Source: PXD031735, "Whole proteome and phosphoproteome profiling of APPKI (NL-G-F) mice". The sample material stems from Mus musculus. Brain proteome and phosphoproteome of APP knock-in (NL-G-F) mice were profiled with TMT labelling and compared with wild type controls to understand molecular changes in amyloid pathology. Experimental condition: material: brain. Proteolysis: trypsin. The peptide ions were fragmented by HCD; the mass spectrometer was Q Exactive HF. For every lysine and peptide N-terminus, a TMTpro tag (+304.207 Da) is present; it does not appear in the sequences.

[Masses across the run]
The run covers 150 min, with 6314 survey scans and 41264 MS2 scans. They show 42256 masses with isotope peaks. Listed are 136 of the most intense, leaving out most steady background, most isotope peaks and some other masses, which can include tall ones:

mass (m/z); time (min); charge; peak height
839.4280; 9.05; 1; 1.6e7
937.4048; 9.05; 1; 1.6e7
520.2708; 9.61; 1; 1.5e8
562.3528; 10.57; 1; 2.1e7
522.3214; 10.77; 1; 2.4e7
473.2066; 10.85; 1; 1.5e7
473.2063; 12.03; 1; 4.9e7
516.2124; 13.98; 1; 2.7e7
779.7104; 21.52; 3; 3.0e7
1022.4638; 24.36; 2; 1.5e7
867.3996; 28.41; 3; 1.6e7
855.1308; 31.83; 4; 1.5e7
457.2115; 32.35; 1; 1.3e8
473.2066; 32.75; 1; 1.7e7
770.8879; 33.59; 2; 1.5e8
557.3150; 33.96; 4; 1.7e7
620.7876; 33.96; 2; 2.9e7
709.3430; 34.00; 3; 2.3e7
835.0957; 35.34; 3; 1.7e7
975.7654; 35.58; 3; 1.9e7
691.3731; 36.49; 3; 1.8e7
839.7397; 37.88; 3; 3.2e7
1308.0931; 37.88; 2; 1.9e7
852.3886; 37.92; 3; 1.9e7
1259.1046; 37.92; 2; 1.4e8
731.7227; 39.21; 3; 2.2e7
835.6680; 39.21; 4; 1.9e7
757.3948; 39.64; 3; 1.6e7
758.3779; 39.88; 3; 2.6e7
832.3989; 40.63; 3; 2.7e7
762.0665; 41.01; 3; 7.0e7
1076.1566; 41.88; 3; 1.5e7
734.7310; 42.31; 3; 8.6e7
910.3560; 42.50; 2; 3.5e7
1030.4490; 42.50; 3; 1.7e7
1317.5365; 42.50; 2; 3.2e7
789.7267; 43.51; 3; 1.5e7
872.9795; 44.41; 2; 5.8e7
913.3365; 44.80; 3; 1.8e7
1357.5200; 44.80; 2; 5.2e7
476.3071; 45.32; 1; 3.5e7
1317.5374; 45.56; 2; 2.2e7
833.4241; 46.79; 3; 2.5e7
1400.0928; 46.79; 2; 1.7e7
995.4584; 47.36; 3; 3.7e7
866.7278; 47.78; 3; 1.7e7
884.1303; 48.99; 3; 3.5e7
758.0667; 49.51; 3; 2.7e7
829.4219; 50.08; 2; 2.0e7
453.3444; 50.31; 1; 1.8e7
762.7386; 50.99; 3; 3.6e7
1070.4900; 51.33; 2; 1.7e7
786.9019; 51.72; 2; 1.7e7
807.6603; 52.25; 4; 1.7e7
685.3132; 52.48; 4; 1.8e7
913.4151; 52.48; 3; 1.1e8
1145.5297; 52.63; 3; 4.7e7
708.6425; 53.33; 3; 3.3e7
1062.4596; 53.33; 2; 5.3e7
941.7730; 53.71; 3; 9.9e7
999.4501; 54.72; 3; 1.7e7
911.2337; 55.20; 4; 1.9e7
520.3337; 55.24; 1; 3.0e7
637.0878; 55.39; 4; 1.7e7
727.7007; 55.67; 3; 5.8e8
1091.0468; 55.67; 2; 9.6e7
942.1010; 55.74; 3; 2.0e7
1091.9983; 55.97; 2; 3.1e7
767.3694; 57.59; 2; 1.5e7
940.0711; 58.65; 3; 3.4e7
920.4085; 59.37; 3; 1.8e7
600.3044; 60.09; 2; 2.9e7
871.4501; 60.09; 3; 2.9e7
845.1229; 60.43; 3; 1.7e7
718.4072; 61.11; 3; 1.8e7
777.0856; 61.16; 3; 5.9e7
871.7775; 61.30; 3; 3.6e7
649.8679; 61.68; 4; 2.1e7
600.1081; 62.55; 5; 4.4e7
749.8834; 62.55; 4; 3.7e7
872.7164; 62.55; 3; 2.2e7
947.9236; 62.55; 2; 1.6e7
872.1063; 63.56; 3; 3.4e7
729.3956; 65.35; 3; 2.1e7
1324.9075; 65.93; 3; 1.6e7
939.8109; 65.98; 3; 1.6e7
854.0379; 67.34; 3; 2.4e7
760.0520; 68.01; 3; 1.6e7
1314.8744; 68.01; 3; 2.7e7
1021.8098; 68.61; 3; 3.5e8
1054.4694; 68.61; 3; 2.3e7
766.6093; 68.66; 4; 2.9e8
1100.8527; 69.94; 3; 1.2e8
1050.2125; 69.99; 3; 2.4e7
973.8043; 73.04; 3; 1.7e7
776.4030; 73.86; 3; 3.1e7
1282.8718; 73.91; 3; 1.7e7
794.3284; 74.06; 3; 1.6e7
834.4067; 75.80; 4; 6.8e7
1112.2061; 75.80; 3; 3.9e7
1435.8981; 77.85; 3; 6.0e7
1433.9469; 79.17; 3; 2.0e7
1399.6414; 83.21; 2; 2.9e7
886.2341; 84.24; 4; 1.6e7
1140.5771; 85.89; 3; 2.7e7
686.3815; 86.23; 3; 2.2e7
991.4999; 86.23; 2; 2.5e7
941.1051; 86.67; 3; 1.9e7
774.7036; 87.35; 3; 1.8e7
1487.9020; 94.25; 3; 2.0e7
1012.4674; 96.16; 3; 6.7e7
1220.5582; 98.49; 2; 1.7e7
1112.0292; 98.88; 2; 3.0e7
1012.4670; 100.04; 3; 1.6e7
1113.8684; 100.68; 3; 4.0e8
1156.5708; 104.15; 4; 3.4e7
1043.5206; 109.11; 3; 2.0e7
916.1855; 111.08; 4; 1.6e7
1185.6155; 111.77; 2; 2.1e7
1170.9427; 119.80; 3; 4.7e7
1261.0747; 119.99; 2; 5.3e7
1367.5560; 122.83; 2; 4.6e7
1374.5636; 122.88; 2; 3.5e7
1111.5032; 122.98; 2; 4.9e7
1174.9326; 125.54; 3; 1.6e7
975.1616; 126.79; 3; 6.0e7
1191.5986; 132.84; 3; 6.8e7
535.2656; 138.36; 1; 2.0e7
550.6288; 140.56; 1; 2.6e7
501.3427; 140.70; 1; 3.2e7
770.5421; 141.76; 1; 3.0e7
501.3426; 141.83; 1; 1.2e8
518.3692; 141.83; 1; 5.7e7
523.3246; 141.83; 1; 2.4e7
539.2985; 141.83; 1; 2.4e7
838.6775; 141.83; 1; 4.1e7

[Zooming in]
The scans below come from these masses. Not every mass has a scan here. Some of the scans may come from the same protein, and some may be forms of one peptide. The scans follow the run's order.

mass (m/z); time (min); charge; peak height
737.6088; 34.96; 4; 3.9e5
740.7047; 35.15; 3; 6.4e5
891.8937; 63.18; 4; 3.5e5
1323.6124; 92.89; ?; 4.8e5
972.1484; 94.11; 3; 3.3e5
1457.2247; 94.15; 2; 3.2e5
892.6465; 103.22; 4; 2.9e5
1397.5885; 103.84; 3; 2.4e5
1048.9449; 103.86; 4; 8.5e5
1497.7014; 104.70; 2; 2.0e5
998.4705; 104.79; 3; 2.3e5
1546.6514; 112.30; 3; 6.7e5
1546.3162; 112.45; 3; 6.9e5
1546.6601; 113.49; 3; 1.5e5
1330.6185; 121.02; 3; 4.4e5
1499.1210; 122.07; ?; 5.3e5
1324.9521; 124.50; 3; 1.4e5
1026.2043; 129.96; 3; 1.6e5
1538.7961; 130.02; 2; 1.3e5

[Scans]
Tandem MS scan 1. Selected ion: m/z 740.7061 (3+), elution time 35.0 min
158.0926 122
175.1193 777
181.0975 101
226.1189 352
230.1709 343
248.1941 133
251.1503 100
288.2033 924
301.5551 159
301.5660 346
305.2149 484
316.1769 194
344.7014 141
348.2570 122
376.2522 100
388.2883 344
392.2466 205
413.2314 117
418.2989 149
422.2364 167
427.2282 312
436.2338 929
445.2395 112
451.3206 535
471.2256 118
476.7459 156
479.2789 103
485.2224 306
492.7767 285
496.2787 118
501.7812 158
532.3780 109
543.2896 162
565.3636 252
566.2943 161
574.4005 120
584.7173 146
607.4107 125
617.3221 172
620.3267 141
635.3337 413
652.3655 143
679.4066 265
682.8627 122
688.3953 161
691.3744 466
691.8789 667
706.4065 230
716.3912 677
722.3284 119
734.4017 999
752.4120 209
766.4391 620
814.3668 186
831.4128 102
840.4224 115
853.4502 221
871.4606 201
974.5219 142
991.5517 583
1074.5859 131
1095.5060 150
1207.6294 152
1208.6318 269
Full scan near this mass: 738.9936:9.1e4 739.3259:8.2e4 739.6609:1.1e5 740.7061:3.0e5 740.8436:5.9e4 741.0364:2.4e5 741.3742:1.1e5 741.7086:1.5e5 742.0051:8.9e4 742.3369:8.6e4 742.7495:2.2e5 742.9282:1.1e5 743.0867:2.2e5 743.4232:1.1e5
Matched peaks:
ion	m/z
y1 +K	451.3206
y2 +N	565.3636
y3 +N	679.4066
y4 +S	766.4391
y6 +PQ	991.5517
y6 2+	496.2787
b1 +S	392.2466
b2 +S	479.2789
b6 2+	485.2224
y6-NH3	974.5219
y7-CH4SO	1074.5859
b4-H3PO4	635.3337
b5-H3PO4	734.4017
b5-H2O	814.3668
b6-H3PO4	871.4606
b6-H3PO4 2+	436.2338
b7-H3PO4 2+	492.7767
b8-H3PO4 2+	566.2943
whole tag	305.2149
Possible peptides:
- SSS(+79.97)SVHLM(+15.99)PQSNNK, 0.80
- SSSS(+79.97)VHLM(+15.99)PQSNNK, 0.15
Localization is not certain.

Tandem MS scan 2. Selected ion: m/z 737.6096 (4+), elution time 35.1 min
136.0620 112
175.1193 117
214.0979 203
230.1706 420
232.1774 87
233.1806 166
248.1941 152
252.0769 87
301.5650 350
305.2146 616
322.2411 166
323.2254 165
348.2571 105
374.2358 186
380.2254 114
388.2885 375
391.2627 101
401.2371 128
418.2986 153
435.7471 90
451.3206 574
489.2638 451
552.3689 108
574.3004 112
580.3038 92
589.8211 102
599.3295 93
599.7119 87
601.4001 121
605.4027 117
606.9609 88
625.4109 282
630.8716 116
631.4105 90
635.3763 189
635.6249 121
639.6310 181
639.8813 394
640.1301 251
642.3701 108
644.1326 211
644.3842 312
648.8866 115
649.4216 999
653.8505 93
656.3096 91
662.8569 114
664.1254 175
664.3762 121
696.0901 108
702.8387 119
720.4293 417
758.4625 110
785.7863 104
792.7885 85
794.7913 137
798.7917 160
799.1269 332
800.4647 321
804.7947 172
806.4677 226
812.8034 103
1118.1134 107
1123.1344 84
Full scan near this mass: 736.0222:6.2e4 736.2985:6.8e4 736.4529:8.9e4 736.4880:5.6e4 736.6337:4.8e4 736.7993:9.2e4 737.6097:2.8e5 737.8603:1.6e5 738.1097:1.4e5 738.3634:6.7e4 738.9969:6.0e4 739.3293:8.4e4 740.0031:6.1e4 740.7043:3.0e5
Matched peaks:
ion	m/z
y1 +K	451.3206
y2 +T	552.3689
y3 +P	649.4216
y6 2+ +PAK	625.4109
y3-H2O	631.4105
b2-H3PO4	489.2638
b4-H3PO4 2+	401.2371
PAK internal	601.4001
whole tag	305.2146
Possible peptides:
- S(+79.97)DRRS(+79.97)VAS(+79.97)S(+79.97)QPAKPTK, 0.90

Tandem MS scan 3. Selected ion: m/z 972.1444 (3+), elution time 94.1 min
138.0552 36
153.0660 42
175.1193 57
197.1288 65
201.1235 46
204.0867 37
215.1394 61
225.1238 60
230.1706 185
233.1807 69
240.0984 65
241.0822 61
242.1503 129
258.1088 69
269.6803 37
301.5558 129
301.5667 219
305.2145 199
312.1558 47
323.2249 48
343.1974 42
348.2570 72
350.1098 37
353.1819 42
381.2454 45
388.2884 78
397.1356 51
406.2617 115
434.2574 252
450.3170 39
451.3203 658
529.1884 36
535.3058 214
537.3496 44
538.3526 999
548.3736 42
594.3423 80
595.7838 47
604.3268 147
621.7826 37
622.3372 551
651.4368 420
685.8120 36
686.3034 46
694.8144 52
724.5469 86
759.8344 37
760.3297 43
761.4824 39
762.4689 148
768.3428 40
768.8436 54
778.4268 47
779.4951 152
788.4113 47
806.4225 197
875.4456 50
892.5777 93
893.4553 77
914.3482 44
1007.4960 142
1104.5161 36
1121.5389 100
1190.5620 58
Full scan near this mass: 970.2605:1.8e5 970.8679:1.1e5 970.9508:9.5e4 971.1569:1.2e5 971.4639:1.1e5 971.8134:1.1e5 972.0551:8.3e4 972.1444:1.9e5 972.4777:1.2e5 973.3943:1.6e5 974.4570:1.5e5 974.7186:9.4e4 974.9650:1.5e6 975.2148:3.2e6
Matched peaks:
ion	m/z
y1 +K	451.3203
y2 +S	538.3526
y2 2+	269.6803
y3 +L	651.4368
y4 +Q	779.4951
y5 +L	892.5777
b1 +E	434.2574
b2 +T	535.3058
b3 +S	622.3372
b5 +PS	806.4225
b6 +S	893.4553
b7 +N	1007.4960
b8 +N	1121.5389
y4-H2O	761.4824
y4-NH3	762.4689
y4-H2O 2+	381.2454
b3-H2O	604.3268
b5-H2O	788.4113
b6-H2O	875.4456
b8-NH3	1104.5161
b9-H3PO4	1190.5620
a1	406.2617
a3	594.3423
a5	778.4268
TL-H2O internal	197.1288
LS internal	201.1235
TL internal	215.1394
LQ internal	242.1503
TLQ internal	343.1974
whole tag	305.2145
Possible peptides:
- ETSPSSNNS(+79.97)SEELSSTLQLSK picked at isotope +1, 0.75
- ETSPSSNNSS(+79.97)EELSSTLQLSK picked at isotope +1, 0.10
- ETSPSSNNSSEELS(+79.97)STLQLSK picked at isotope +1, 0.05
Localization is not certain.

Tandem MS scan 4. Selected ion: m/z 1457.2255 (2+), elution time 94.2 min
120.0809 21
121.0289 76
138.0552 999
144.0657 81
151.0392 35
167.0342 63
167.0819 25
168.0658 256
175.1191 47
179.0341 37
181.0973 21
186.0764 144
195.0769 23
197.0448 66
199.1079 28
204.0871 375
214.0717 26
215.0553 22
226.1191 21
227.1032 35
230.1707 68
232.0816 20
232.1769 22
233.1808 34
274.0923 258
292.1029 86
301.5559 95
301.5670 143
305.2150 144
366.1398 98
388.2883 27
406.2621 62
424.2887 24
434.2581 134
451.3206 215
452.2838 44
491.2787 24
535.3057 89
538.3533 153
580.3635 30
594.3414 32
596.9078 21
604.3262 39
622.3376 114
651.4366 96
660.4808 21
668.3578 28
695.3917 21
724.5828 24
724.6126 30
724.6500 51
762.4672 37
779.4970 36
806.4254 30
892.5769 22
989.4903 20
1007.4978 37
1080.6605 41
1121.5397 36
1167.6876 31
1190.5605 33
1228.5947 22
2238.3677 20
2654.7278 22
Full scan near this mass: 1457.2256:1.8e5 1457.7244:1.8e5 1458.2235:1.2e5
Matched peaks:
ion	m/z
y1 +K	451.3206
y2 +S	538.3533
y3 +L	651.4366
y4 +Q	779.4970
y5 +L	892.5769
y7 +ST	1080.6605
y8 +S	1167.6876
b1 +E	434.2581
b2 +T	535.3057
b3 +S	622.3376
b5 +PS	806.4254
b7 +SN	1007.4978
b8 +N	1121.5397
y4-NH3	762.4672
b3-H2O	604.3262
b7-H2O	989.4903
b9-H3PO4	1190.5605
a1	406.2621
a3	594.3414
whole tag	305.2150
Possible peptides:
- ETSPSSNNS(+79.97)SEELSSTLQLSK, 0.55
- ETSPSSNNSS(+79.97)EELSSTLQLSK, 0.30
Localization is not certain.

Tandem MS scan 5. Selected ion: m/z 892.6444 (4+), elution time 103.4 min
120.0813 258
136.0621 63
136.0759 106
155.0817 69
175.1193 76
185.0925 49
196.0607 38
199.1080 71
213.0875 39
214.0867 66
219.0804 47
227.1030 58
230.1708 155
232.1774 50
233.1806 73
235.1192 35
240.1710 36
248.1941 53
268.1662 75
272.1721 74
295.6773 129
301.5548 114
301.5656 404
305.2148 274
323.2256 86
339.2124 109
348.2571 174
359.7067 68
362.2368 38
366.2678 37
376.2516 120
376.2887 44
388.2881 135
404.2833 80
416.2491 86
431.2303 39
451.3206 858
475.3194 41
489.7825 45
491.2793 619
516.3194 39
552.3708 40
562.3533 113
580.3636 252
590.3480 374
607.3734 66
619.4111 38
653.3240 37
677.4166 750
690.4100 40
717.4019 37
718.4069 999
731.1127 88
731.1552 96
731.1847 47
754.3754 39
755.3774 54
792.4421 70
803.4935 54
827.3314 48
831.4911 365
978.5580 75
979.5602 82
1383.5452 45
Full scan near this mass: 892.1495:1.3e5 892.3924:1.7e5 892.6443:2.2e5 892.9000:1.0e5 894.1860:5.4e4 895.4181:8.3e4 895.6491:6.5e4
Matched peaks:
ion	m/z
y1 +K	451.3206
y2 +E	580.3636
y3 +P	677.4166
y3 2+	339.2124
y4 +D	792.4421
b1 +A	376.2516
b2 +D	491.2793
b3 +V	590.3480
b4 +Q	718.4069
b5 +L	831.4911
b6 +F	978.5580
a1	348.2571
a3	562.3533
a4	690.4100
a5	803.4935
DP-CO internal	185.0925
PE-CO internal	199.1080
DP internal	213.0875
M(+15.99)A internal	219.0804
PE internal	227.1030
Imm-F	120.0813
Imm-Y	136.0759
whole tag	305.2148
b6 iso1	979.5602
Possible peptides:
- ADVQLFM(+15.99)ADDAYSHHS(+79.97)GVDY(+79.97)ADPEK picked at isotope +2, 0.25
- ADVQLFM(+15.99)ADDAYS(+79.97)HHSGVDY(+79.97)ADPEK picked at isotope +2, 0.20
- ADVQLFM(+15.99)ADDAY(+79.97)SHHSGVDY(+79.97)ADPEK picked at isotope +2, 0.15
- ADVQLFM(+15.99)ADDAYS(+79.97)HHS(+79.97)GVDYADPEK picked at isotope +2, 0.10
Localization is not certain.

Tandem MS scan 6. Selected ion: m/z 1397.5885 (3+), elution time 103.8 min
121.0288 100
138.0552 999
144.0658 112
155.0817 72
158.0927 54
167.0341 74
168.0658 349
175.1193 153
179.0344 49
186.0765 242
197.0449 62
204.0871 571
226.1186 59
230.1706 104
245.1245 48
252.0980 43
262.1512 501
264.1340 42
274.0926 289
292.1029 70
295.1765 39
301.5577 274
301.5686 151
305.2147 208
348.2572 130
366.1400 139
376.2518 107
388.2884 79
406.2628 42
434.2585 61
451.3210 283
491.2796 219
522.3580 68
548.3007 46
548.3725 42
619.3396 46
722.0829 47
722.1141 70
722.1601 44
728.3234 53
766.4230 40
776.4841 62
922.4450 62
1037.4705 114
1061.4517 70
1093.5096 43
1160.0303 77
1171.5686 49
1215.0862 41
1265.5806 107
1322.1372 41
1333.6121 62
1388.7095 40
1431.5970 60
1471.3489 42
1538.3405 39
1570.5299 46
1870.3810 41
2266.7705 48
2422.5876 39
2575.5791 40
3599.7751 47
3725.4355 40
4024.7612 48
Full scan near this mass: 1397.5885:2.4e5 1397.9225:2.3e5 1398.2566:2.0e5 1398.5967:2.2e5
Matched peaks:
ion	m/z
y1 +R	175.1193
y2 +S	262.1512
y6	728.3234
b1 +A	376.2518
b2 +D	491.2796
b3 +G	548.3007
b4 +A	619.3396
b7 +TSD	922.4450
b8 +D	1037.4705
b10 +LD	1265.5806
y1-NH3	158.0927
y2-NH3	245.1245
y9-CH4SO	1061.4517
a1	348.2572
APG internal	226.1186
whole tag	305.2147
Possible peptides:
- ADGATSDDLDLHDDRLSYLS(+79.97)APGS(+79.97)EYSM(+15.99)YSTDSR, 0.10
- ADGATSDDLDLHDDRLSYLS(+79.97)APGSEYS(+79.97)M(+15.99)YSTDSR, 0.10
- ADGATSDDLDLHDDRLS(+79.97)YLSAPGS(+79.97)EYSM(+15.99)YSTDSR, 0.05
- ADGATSDDLDLHDDRLS(+79.97)YLSAPGSEYS(+79.97)M(+15.99)YSTDSR, 0.05
Localization is not certain.

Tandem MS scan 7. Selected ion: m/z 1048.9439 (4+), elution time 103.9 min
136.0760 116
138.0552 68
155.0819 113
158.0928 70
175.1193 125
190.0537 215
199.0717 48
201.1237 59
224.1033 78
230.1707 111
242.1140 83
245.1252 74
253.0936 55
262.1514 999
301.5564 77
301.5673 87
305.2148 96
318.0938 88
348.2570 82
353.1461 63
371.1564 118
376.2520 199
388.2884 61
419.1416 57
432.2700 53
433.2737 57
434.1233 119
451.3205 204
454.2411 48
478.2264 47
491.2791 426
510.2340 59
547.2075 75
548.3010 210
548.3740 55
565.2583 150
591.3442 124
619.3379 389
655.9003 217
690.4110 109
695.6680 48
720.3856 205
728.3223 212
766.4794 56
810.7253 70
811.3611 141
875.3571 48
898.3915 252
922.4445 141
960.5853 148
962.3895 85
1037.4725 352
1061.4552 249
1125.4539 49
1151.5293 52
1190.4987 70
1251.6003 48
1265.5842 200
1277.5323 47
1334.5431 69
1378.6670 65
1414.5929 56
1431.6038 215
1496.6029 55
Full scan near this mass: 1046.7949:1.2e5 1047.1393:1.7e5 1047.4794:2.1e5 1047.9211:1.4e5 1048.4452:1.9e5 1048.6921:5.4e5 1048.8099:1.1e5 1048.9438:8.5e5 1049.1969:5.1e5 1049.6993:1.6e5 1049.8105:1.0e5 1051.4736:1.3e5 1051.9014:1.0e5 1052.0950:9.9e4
Matched peaks:
ion	m/z
y1 +R	175.1193
y2 +S	262.1514
y4 +TD	478.2264
y5 +S	565.2583
y6 +Y	728.3223
y7 +M(+15.99)	875.3571
y8 +S	962.3895
y9 +Y	1125.4539
b1 +A	376.2520
b2 +D	491.2791
b3 +G	548.3010
b4 +A	619.3379
b5 +T	720.3856
b7 +SD	922.4445
b8 +D	1037.4725
b10 +LD	1265.5842
b11 +L	1378.6670
y1-NH3	158.0928
y2-NH3	245.1252
y7-CH4SO	811.3611
y8-CH4SO	898.3915
y9-CH4SO	1061.4552
y10-CH4SO	1190.4987
y24-H3PO4 2+	1414.5929
a1	348.2570
a4	591.3442
PG internal	155.0819
LS internal	201.1237
HD internal	253.0936
SDD internal	318.0938
TSDD internal	419.1416
Imm-Y	136.0760
whole tag	305.2148
Possible peptides:
- ADGATSDDLDLHDDRLSYLS(+79.97)APGS(+79.97)EYSM(+15.99)YSTDSR picked at isotope +2, 0.25
- ADGATSDDLDLHDDRLS(+79.97)YLS(+79.97)APGSEYSM(+15.99)YSTDSR picked at isotope +2, 0.20
- ADGATSDDLDLHDDRLS(+79.97)YLSAPGS(+79.97)EYSM(+15.99)YSTDSR picked at isotope +2, 0.15
- ADGATSDDLDLHDDRLSY(+79.97)LSAPGS(+79.97)EYSM(+15.99)YSTDSR picked at isotope +2, 0.15
Localization is not certain.

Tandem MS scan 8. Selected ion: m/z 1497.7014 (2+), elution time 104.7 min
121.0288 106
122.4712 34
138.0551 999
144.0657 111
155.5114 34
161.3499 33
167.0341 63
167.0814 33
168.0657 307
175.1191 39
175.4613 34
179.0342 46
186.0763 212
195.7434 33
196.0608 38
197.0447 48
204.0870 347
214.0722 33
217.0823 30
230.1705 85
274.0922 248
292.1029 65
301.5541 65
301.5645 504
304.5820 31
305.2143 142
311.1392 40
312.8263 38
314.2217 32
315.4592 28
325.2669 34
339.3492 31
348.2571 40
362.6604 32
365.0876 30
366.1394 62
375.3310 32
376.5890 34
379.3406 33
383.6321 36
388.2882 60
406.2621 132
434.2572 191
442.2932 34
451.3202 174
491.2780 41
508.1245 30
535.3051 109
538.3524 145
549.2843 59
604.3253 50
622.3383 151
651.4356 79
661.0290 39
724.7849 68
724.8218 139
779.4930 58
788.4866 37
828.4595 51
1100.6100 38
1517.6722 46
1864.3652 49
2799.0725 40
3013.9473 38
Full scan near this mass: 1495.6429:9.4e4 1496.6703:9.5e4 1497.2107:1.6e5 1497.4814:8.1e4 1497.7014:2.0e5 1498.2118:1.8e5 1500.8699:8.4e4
Matched peaks:
ion	m/z
y1 +K	451.3202
y2 +S	538.3524
y3 +L	651.4356
y4 +Q	779.4930
b1 +E	434.2572
b2 +T	535.3051
b3 +S	622.3383
b3-H2O	604.3253
a1	406.2621
whole tag	305.2143
Possible peptides:
- ETSPS(+79.97)SNNSSEELSS(+79.97)TLQLSK picked at isotope +1, 0.10
- ETSPSS(+79.97)NNSSEELSS(+79.97)TLQLSK picked at isotope +1, 0.10
- ETSPS(+79.97)SNNSSEELSST(+79.97)LQLSK picked at isotope +1, 0.05
- ETSPS(+79.97)SNNSSEELS(+79.97)STLQLSK picked at isotope +1, 0.05
Localization is not certain.

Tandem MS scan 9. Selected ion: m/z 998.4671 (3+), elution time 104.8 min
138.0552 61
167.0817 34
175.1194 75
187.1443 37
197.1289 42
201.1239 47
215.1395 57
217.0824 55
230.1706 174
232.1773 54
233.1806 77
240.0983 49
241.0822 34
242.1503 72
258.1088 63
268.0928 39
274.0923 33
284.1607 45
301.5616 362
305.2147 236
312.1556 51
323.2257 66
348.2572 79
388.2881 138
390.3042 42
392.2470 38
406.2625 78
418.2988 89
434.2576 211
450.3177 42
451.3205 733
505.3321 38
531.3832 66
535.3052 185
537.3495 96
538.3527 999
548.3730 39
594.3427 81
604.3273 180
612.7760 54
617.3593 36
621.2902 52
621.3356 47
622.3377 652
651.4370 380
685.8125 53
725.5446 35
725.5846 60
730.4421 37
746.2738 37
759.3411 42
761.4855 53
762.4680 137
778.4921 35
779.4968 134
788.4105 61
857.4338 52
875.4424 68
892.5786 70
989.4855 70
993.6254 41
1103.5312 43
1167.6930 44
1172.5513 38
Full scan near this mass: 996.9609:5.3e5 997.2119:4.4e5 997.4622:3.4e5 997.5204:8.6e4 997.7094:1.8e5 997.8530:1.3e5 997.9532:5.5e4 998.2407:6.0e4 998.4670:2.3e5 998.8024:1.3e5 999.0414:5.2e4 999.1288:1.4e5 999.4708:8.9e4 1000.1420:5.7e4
Matched peaks:
ion	m/z
y1 +K	451.3205
y2 +S	538.3527
y3 +L	651.4370
y4 +Q	779.4968
y5 +L	892.5786
y6 +T	993.6254
y8 +SS	1167.6930
b1 +E	434.2576
b2 +T	535.3052
b3 +S	622.3377
y4-H2O	761.4855
y4-NH3	762.4680
b3-H2O	604.3273
b5-H3PO4	788.4105
b6-H3PO4	875.4424
b7-H3PO4	989.4855
b8-H3PO4	1103.5312
a1	406.2625
a3	594.3427
TL-CO internal	187.1443
TL-H2O internal	197.1289
LS internal	201.1239
TL internal	215.1395
SE internal	217.0824
LQ internal	242.1503
whole tag	305.2147
Possible peptides:
- ETSPS(+79.97)SNNS(+79.97)SEELSSTLQLSK, 0.30
- ETSPS(+79.97)SNNSS(+79.97)EELSSTLQLSK, 0.25
- ETSPSS(+79.97)NNS(+79.97)SEELSSTLQLSK, 0.15
- ETSPSS(+79.97)NNSS(+79.97)EELSSTLQLSK, 0.15
Localization is not certain.

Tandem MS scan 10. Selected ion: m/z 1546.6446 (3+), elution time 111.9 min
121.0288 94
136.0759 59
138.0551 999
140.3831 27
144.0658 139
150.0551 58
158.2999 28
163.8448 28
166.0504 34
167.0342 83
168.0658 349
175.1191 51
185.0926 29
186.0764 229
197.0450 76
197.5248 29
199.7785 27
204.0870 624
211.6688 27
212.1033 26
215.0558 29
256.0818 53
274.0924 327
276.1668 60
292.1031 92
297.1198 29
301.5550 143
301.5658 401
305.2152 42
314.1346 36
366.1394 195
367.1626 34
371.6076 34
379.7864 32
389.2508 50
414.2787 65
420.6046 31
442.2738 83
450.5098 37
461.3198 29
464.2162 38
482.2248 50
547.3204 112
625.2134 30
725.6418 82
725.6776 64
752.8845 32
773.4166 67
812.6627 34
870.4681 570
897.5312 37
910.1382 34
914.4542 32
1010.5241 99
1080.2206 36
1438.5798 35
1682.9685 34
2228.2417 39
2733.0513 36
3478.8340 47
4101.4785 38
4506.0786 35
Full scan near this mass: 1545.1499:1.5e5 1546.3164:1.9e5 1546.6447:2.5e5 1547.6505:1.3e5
Matched peaks:
ion	m/z
y1 +R	175.1191
y2 +T	276.1668
y3 +I	389.2508
y5 +SA	547.3204
y7 +PE	773.4166
y8 +P	870.4681
b1 +H	442.2738
y10-H3PO4	1010.5241
a1	414.2787
Imm-Y	136.0759
whole tag	305.2152
Possible peptides:
- HTS(+79.97)DYEDTDTEGGAYTDQELDETLNDEVGT(+79.97)PPESAITR picked at isotope +2, 0.15
- HT(+79.97)SDYEDTDTEGGAYTDQELDETLNDEVGT(+79.97)PPESAITR picked at isotope +2, 0.10
- HTSDY(+79.97)EDTDTEGGAYTDQELDETLNDEVGT(+79.97)PPESAITR picked at isotope +2, 0.05
- HTSDYEDT(+79.97)DTEGGAYTDQELDETLNDEVGT(+79.97)PPESAITR picked at isotope +2, 0.05
Localization is not certain.

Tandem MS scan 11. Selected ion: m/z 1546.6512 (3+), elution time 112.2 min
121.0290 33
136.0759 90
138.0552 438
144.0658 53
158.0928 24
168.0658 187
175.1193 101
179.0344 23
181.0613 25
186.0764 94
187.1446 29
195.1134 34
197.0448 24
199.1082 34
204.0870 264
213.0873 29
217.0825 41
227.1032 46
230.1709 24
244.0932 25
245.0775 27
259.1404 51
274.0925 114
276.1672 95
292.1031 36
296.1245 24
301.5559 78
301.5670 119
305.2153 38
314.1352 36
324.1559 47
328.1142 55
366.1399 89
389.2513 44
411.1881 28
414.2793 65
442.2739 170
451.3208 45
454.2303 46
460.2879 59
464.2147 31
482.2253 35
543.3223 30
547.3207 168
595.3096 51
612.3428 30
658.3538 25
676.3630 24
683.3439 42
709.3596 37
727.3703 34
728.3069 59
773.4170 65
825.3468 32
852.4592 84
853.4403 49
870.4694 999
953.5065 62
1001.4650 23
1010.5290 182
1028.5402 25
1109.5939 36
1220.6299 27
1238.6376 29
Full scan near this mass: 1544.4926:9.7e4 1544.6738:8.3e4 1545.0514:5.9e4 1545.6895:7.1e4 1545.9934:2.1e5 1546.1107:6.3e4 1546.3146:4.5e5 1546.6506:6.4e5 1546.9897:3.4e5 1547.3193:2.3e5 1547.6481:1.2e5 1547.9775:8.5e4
Matched peaks:
ion	m/z
y1 +R	175.1193
y2 +T	276.1672
y3 +I	389.2513
y4 +A	460.2879
y5 +S	547.3207
y6 +E	676.3630
y7 +P	773.4170
y8 +P	870.4694
b1 +H	442.2739
b2 +T	543.3223
b4 +S(+79.97)D	825.3468
y1-NH3	158.0928
y2-NH3	259.1404
y6-H2O	658.3538
y8-H2O	852.4592
y8-NH3	853.4403
y9-H3PO4	953.5065
y10-H3PO4	1010.5290
y11-H3PO4	1109.5939
y12-H3PO4	1238.6376
b3-H3PO4	612.3428
b4-H3PO4	727.3703
a1	414.2793
PP internal	195.1134
PE-CO internal	199.1082
DT internal	217.0825
PE internal	227.1032
DQ internal	244.0932
ED internal	245.0775
PES-H2O internal	296.1245
PES internal	314.1352
PPE internal	324.1559
PPES internal	411.1881
PPESA internal	482.2253
PPESAI internal	595.3096
Imm-Y	136.0759
whole tag	305.2153
Possible peptides:
- HTS(+79.97)DYEDTDTEGGAYTDQELDETLNDEVGT(+79.97)PPESAITR picked at isotope +2, 0.55
- HTSDY(+79.97)EDTDTEGGAYTDQELDETLNDEVGT(+79.97)PPESAITR picked at isotope +2, 0.05
- HTSDYEDTDTEGGAYTDQELDET(+79.97)LNDEVGT(+79.97)PPESAITR picked at isotope +2, 0.05
- HTSDYEDTDTEGGAYT(+79.97)DQELDETLNDEVGT(+79.97)PPESAITR picked at isotope +2, 0.05
Localization is not certain.

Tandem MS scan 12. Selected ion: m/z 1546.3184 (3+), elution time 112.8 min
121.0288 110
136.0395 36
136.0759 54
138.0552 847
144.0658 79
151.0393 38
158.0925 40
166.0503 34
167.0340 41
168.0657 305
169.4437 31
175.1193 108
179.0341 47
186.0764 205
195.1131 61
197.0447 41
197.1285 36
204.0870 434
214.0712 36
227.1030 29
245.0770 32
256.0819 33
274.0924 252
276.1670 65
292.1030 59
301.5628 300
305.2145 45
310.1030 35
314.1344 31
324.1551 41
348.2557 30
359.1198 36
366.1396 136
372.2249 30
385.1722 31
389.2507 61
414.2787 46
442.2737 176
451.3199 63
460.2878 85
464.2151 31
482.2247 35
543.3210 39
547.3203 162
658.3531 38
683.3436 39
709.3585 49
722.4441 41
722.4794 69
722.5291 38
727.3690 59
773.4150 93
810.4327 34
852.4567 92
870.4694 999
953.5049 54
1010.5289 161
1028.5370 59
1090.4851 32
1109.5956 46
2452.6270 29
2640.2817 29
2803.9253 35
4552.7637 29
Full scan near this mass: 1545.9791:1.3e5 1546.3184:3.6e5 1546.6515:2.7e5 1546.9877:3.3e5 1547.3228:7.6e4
Matched peaks:
ion	m/z
y1 +R	175.1193
y2 +T	276.1670
y3 +I	389.2507
y4 +A	460.2878
y5 +S	547.3203
y7 +PE	773.4150
y8 +P	870.4694
b1 +H	442.2737
b2 +T	543.3210
y1-NH3	158.0925
y3-NH3	372.2249
y6-H2O	658.3531
y8-H2O	852.4567
y9-H3PO4	953.5049
y10-H3PO4	1010.5289
y10-H2O	1090.4851
y11-H3PO4	1109.5956
b4-H3PO4	727.3690
a1	414.2787
PES internal	314.1344
PPE internal	324.1551
NDE internal	359.1198
PESA internal	385.1722
PPESA internal	482.2247
Imm-Y	136.0759
whole tag	305.2145
Possible peptides:
- HTS(+79.97)DYEDTDTEGGAYTDQELDETLNDEVGT(+79.97)PPESAITR picked at isotope +1, 0.20
- HTSDY(+79.97)EDTDTEGGAYTDQELDETLNDEVGT(+79.97)PPESAITR picked at isotope +1, 0.15
- HTSDYEDTDTEGGAYTDQELDET(+79.97)LNDEVGT(+79.97)PPESAITR picked at isotope +1, 0.10
- HTSDYEDTDTEGGAYT(+79.97)DQELDETLNDEVGT(+79.97)PPESAITR picked at isotope +1, 0.10
Localization is not certain.

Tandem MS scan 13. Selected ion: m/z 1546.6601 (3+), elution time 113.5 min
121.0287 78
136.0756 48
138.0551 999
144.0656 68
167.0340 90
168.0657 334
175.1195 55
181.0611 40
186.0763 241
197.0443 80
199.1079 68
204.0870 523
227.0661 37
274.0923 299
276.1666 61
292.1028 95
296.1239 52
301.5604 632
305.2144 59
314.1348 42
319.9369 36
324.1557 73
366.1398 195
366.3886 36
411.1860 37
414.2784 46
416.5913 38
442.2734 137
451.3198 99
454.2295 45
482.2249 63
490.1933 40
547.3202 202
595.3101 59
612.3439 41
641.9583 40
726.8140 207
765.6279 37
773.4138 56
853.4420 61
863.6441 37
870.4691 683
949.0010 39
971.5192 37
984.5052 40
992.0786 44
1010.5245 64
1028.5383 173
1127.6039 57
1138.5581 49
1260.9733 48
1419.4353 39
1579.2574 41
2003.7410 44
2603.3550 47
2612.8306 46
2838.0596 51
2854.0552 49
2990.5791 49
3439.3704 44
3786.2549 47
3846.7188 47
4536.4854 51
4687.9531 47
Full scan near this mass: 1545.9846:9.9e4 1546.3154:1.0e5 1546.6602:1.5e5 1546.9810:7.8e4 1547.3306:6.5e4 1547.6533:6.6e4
Matched peaks:
ion	m/z
y1 +R	175.1195
y2 +T	276.1666
y5 +SAI	547.3202
y7 +PE	773.4138
y8 +P	870.4691
y9 +T	971.5192
y10 +G	1028.5383
y11 +V	1127.6039
b1 +H	442.2734
y8-NH3	853.4420
y10-H2O	1010.5245
b3-H3PO4	612.3439
a1	414.2784
PES-H2O internal	296.1239
PES internal	314.1348
PPE internal	324.1557
PPES internal	411.1860
PPESA internal	482.2249
PPESAI internal	595.3101
Imm-Y	136.0756
whole tag	305.2144
Possible peptides:
- HTS(+79.97)DYEDTDTEGGAYTDQELDET(+79.97)LNDEVGTPPESAITR picked at isotope +2, 0.10
- HTSDY(+79.97)EDTDTEGGAYTDQELDET(+79.97)LNDEVGTPPESAITR picked at isotope +2, 0.10
- HTS(+79.97)DYEDTDTEGGAYT(+79.97)DQELDETLNDEVGTPPESAITR picked at isotope +2, 0.05
- HTSDY(+79.97)EDTDTEGGAYT(+79.97)DQELDETLNDEVGTPPESAITR picked at isotope +2, 0.05
Localization is not certain.

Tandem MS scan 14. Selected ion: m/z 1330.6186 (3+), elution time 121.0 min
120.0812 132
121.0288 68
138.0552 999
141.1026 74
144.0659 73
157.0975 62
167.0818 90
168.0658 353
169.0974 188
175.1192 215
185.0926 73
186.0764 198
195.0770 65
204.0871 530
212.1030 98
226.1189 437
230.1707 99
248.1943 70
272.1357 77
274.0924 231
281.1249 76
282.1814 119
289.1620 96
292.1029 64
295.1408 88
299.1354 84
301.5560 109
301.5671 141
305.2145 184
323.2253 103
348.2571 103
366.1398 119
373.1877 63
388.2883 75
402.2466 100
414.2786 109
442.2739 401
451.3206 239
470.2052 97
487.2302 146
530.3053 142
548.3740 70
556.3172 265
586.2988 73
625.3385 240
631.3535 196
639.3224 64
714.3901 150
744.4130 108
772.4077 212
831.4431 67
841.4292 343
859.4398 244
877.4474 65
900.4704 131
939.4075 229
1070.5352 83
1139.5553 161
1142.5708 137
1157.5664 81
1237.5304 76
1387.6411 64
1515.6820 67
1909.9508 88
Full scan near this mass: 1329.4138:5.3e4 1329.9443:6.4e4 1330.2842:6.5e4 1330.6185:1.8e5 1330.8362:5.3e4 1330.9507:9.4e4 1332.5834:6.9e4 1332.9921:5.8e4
Matched peaks:
ion	m/z
y1 +R	175.1192
y2 +N	289.1620
y3 +I	402.2466
y4 +Q	530.3053
y5 +T	631.3535
b1 +H	442.2739
b2 +N	556.3172
b5 +SFS	877.4474
y2-NH3	272.1357
y6-CH4SO	714.3901
y7-CH4SO	900.4704
y9-CH4SO	1142.5708
y12-CH4SO	1515.6820
y16-CH4SO	1909.9508
b3-H2O	625.3385
b4-H2O	772.4077
b5-H2O	859.4398
b7-H2O	1070.5352
b8-H3PO4	1157.5664
b8-H2O	1237.5304
a1	414.2786
SPN-H2O internal	281.1249
PAL internal	282.1814
SPN internal	299.1354
PQF internal	373.1877
PQFN internal	487.2302
PQFNV internal	586.2988
Imm-F	120.0812
whole tag	305.2145
Possible peptides:
- HNSFSPNS(+79.97)PQFNVSSPALLEEDNQWM(+15.99)TQINR picked at isotope +2, 0.40
- HNS(+79.97)FSPNSPQFNVSSPALLEEDNQWM(+15.99)TQINR picked at isotope +2, 0.25
- HNSFS(+79.97)PNSPQFNVSSPALLEEDNQWM(+15.99)TQINR picked at isotope +2, 0.15
Localization is not certain.

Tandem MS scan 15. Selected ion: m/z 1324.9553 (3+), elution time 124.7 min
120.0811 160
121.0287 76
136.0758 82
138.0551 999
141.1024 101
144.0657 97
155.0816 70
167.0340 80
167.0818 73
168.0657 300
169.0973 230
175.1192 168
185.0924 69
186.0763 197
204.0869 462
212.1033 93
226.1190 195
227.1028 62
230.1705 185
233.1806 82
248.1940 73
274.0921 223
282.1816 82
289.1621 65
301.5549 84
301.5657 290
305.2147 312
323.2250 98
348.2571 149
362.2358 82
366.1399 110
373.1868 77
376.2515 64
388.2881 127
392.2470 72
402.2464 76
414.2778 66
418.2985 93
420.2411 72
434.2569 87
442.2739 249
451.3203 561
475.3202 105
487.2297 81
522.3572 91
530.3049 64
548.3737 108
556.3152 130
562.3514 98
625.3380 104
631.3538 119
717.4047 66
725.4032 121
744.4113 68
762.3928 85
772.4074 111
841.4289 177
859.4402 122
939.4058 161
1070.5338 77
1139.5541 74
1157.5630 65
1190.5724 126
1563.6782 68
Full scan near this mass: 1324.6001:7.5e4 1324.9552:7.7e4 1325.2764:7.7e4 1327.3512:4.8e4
Matched peaks:
ion	m/z
y1 +R	175.1192
y2 +N	289.1621
y3 +I	402.2464
y4 +Q	530.3049
y5 +T	631.3538
y6 +M	762.3928
y9 +NQW	1190.5724
y12 +EED	1563.6782
b1 +H	442.2739
b2 +N	556.3152
y6-NH3 2+	373.1868
b3-H3PO4	625.3380
b4-H3PO4	772.4074
b5-H3PO4	859.4402
b5-H2O	939.4058
b7-H3PO4	1070.5338
b8-H3PO4	1157.5630
a1	414.2778
PAL internal	282.1816
PQFN internal	487.2297
Imm-F	120.0811
whole tag	305.2147
Possible peptides:
- HNS(+79.97)FSPNSPQFNVSSPALLEEDNQWMTQINR picked at isotope +1, 0.45
- HNSFS(+79.97)PNSPQFNVSSPALLEEDNQWMTQINR picked at isotope +1, 0.45
- HNSFSPNS(+79.97)PQFNVSSPALLEEDNQWMTQINR picked at isotope +1, 0.05
Localization is not certain.

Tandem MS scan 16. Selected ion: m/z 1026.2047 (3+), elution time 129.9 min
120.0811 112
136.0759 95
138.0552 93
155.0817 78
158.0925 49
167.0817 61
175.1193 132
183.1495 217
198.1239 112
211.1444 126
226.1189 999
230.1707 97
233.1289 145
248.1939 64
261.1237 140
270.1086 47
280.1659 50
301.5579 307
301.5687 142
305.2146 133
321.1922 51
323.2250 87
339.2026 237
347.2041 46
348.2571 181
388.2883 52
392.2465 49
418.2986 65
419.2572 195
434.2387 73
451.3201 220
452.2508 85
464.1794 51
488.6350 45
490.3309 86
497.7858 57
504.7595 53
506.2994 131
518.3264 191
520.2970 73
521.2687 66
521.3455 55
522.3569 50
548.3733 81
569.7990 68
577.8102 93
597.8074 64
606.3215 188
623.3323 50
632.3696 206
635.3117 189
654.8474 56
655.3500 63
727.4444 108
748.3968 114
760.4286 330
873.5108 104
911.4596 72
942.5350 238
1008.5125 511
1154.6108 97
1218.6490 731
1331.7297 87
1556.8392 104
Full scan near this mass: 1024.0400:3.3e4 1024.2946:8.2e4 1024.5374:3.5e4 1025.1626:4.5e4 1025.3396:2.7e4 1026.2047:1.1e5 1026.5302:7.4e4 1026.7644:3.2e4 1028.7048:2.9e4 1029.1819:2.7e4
Matched peaks:
ion	m/z
y1 +R	175.1193
y3 +AT	347.2041
y4 +S	434.2387
y5 +S	521.2687
y6 +N	635.3117
y7 +I	748.3968
y8 +Y	911.4596
y9 +P	1008.5125
y9 2+	504.7595
y11 +PL	1218.6490
y12 +L	1331.7297
y14 +PQ	1556.8392
b1 +N	419.2572
b2 +V	518.3264
b3 +N	632.3696
b4 +Q	760.4286
b5 +L	873.5108
y1-NH3	158.0925
b6-H3PO4	942.5350
b8-H3PO4	1154.6108
a2	490.3309
GP internal	155.0817
PL-CO internal	183.1495
PQ-CO internal	198.1239
PL internal	211.1444
PQ internal	226.1189
PY-CO internal	233.1289
PY internal	261.1237
PDG internal	270.1086
LPQ internal	339.2026
Imm-Y	136.0759
whole tag	305.2146
Possible peptides:
- NVNQLS(+79.97)PDGPLPQLPLPYINSSATR picked at isotope +1, 0.99

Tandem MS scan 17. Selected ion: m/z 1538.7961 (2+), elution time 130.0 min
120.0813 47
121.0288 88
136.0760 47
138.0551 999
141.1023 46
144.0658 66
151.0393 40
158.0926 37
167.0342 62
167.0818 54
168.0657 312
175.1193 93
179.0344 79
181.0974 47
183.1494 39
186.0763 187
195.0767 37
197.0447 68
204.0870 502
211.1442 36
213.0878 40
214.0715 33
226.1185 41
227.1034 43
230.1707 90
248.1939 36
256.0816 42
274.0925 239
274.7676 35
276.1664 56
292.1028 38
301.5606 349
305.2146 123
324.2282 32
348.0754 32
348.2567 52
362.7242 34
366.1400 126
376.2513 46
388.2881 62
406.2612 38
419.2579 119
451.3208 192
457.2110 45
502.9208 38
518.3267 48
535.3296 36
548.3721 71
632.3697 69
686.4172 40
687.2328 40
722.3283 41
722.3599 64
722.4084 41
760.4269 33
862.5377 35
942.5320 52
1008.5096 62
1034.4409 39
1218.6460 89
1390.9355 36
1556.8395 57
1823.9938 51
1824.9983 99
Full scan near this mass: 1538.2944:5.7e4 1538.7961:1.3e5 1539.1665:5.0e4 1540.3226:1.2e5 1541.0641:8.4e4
Matched peaks:
ion	m/z
y1 +R	175.1193
y2 +T	276.1664
y9	1008.5096
y11 +PL	1218.6460
y14 +PQL	1556.8395
y17 +GPL	1823.9938
b1 +N	419.2579
b2 +V	518.3267
b3 +N	632.3697
b4 +Q	760.4269
y1-NH3	158.0926
b6-H3PO4	942.5320
Imm-Y	136.0760
whole tag	305.2146
y17 iso1	1824.9983
Possible peptides:
- NVNQLS(+79.97)PDGPLPQLPLPYINSSATR picked at isotope +1, 0.90

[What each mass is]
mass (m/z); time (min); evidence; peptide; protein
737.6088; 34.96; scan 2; S(+79.97)DRRS(+79.97)VAS(+79.97)S(+79.97)QPAKPTK; Tjp1
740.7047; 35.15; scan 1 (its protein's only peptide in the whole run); SSS(+79.97)SVHLM(+15.99)PQSNNK (site uncertain); Camk2g (rests on one peptide)
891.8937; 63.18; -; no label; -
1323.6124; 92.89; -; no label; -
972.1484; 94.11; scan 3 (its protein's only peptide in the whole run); ETSPSSNNS(+79.97)SEELSSTLQLSK picked at isotope +1 (site uncertain); Necab1 (rests on one peptide)
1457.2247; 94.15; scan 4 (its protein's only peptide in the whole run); ETSPSSNNS(+79.97)SEELSSTLQLSK (site uncertain); Necab1 (rests on one peptide)
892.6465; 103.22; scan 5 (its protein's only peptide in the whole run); ADVQLFM(+15.99)ADDAYSHHS(+79.97)GVDY(+79.97)ADPEK picked at isotope +2 (only a guess); Cav2, if the peptide is right (rests on one peptide)
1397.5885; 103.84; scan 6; ADGATSDDLDLHDDRLSYLS(+79.97)APGS(+79.97)EYSM(+15.99)YSTDSR (only a guess); Tjp1, if the peptide is right
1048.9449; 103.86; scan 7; ADGATSDDLDLHDDRLSYLS(+79.97)APGS(+79.97)EYSM(+15.99)YSTDSR picked at isotope +2 (only a guess); Tjp1, if the peptide is right
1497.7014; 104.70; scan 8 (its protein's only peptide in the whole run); ETSPS(+79.97)SNNSSEELSS(+79.97)TLQLSK picked at isotope +1 (only a guess); Necab1, if the peptide is right (rests on one peptide)
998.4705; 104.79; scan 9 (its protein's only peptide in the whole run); ETSPS(+79.97)SNNS(+79.97)SEELSSTLQLSK (site uncertain); Necab1 (rests on one peptide)
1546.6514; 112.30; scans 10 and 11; HTS(+79.97)DYEDTDTEGGAYTDQELDETLNDEVGT(+79.97)PPESAITR picked at isotope +2 (uncertain); Tjp1, if the peptide is right
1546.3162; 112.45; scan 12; HTS(+79.97)DYEDTDTEGGAYTDQELDETLNDEVGT(+79.97)PPESAITR picked at isotope +1 (only a guess); Tjp1, if the peptide is right
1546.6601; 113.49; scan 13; HTS(+79.97)DYEDTDTEGGAYTDQELDET(+79.97)LNDEVGTPPESAITR picked at isotope +2 (only a guess); Tjp1, if the peptide is right
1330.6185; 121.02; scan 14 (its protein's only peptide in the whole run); HNSFSPNS(+79.97)PQFNVSSPALLEEDNQWM(+15.99)TQINR picked at isotope +2 (only a guess); Necab1, if the peptide is right (rests on one peptide)
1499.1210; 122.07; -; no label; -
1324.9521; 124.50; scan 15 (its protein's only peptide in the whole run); HNS(+79.97)FSPNSPQFNVSSPALLEEDNQWMTQINR picked at isotope +1 (site uncertain); Necab1 (rests on one peptide)
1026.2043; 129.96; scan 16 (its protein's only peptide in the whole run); NVNQLS(+79.97)PDGPLPQLPLPYINSSATR picked at isotope +1; Trappc8 (rests on one peptide)
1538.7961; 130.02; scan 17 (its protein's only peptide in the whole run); NVNQLS(+79.97)PDGPLPQLPLPYINSSATR picked at isotope +1; Trappc8 (rests on one peptide)

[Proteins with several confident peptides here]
- Scans 3, 4, 9 and 15: 2 peptides of N-terminal EF-hand calcium-binding protein 1 (Necab1, Q8BG18). These scans cover residues 6-26 and 190-220 of its 352 residues. Scans 8 and 14 may belong here too.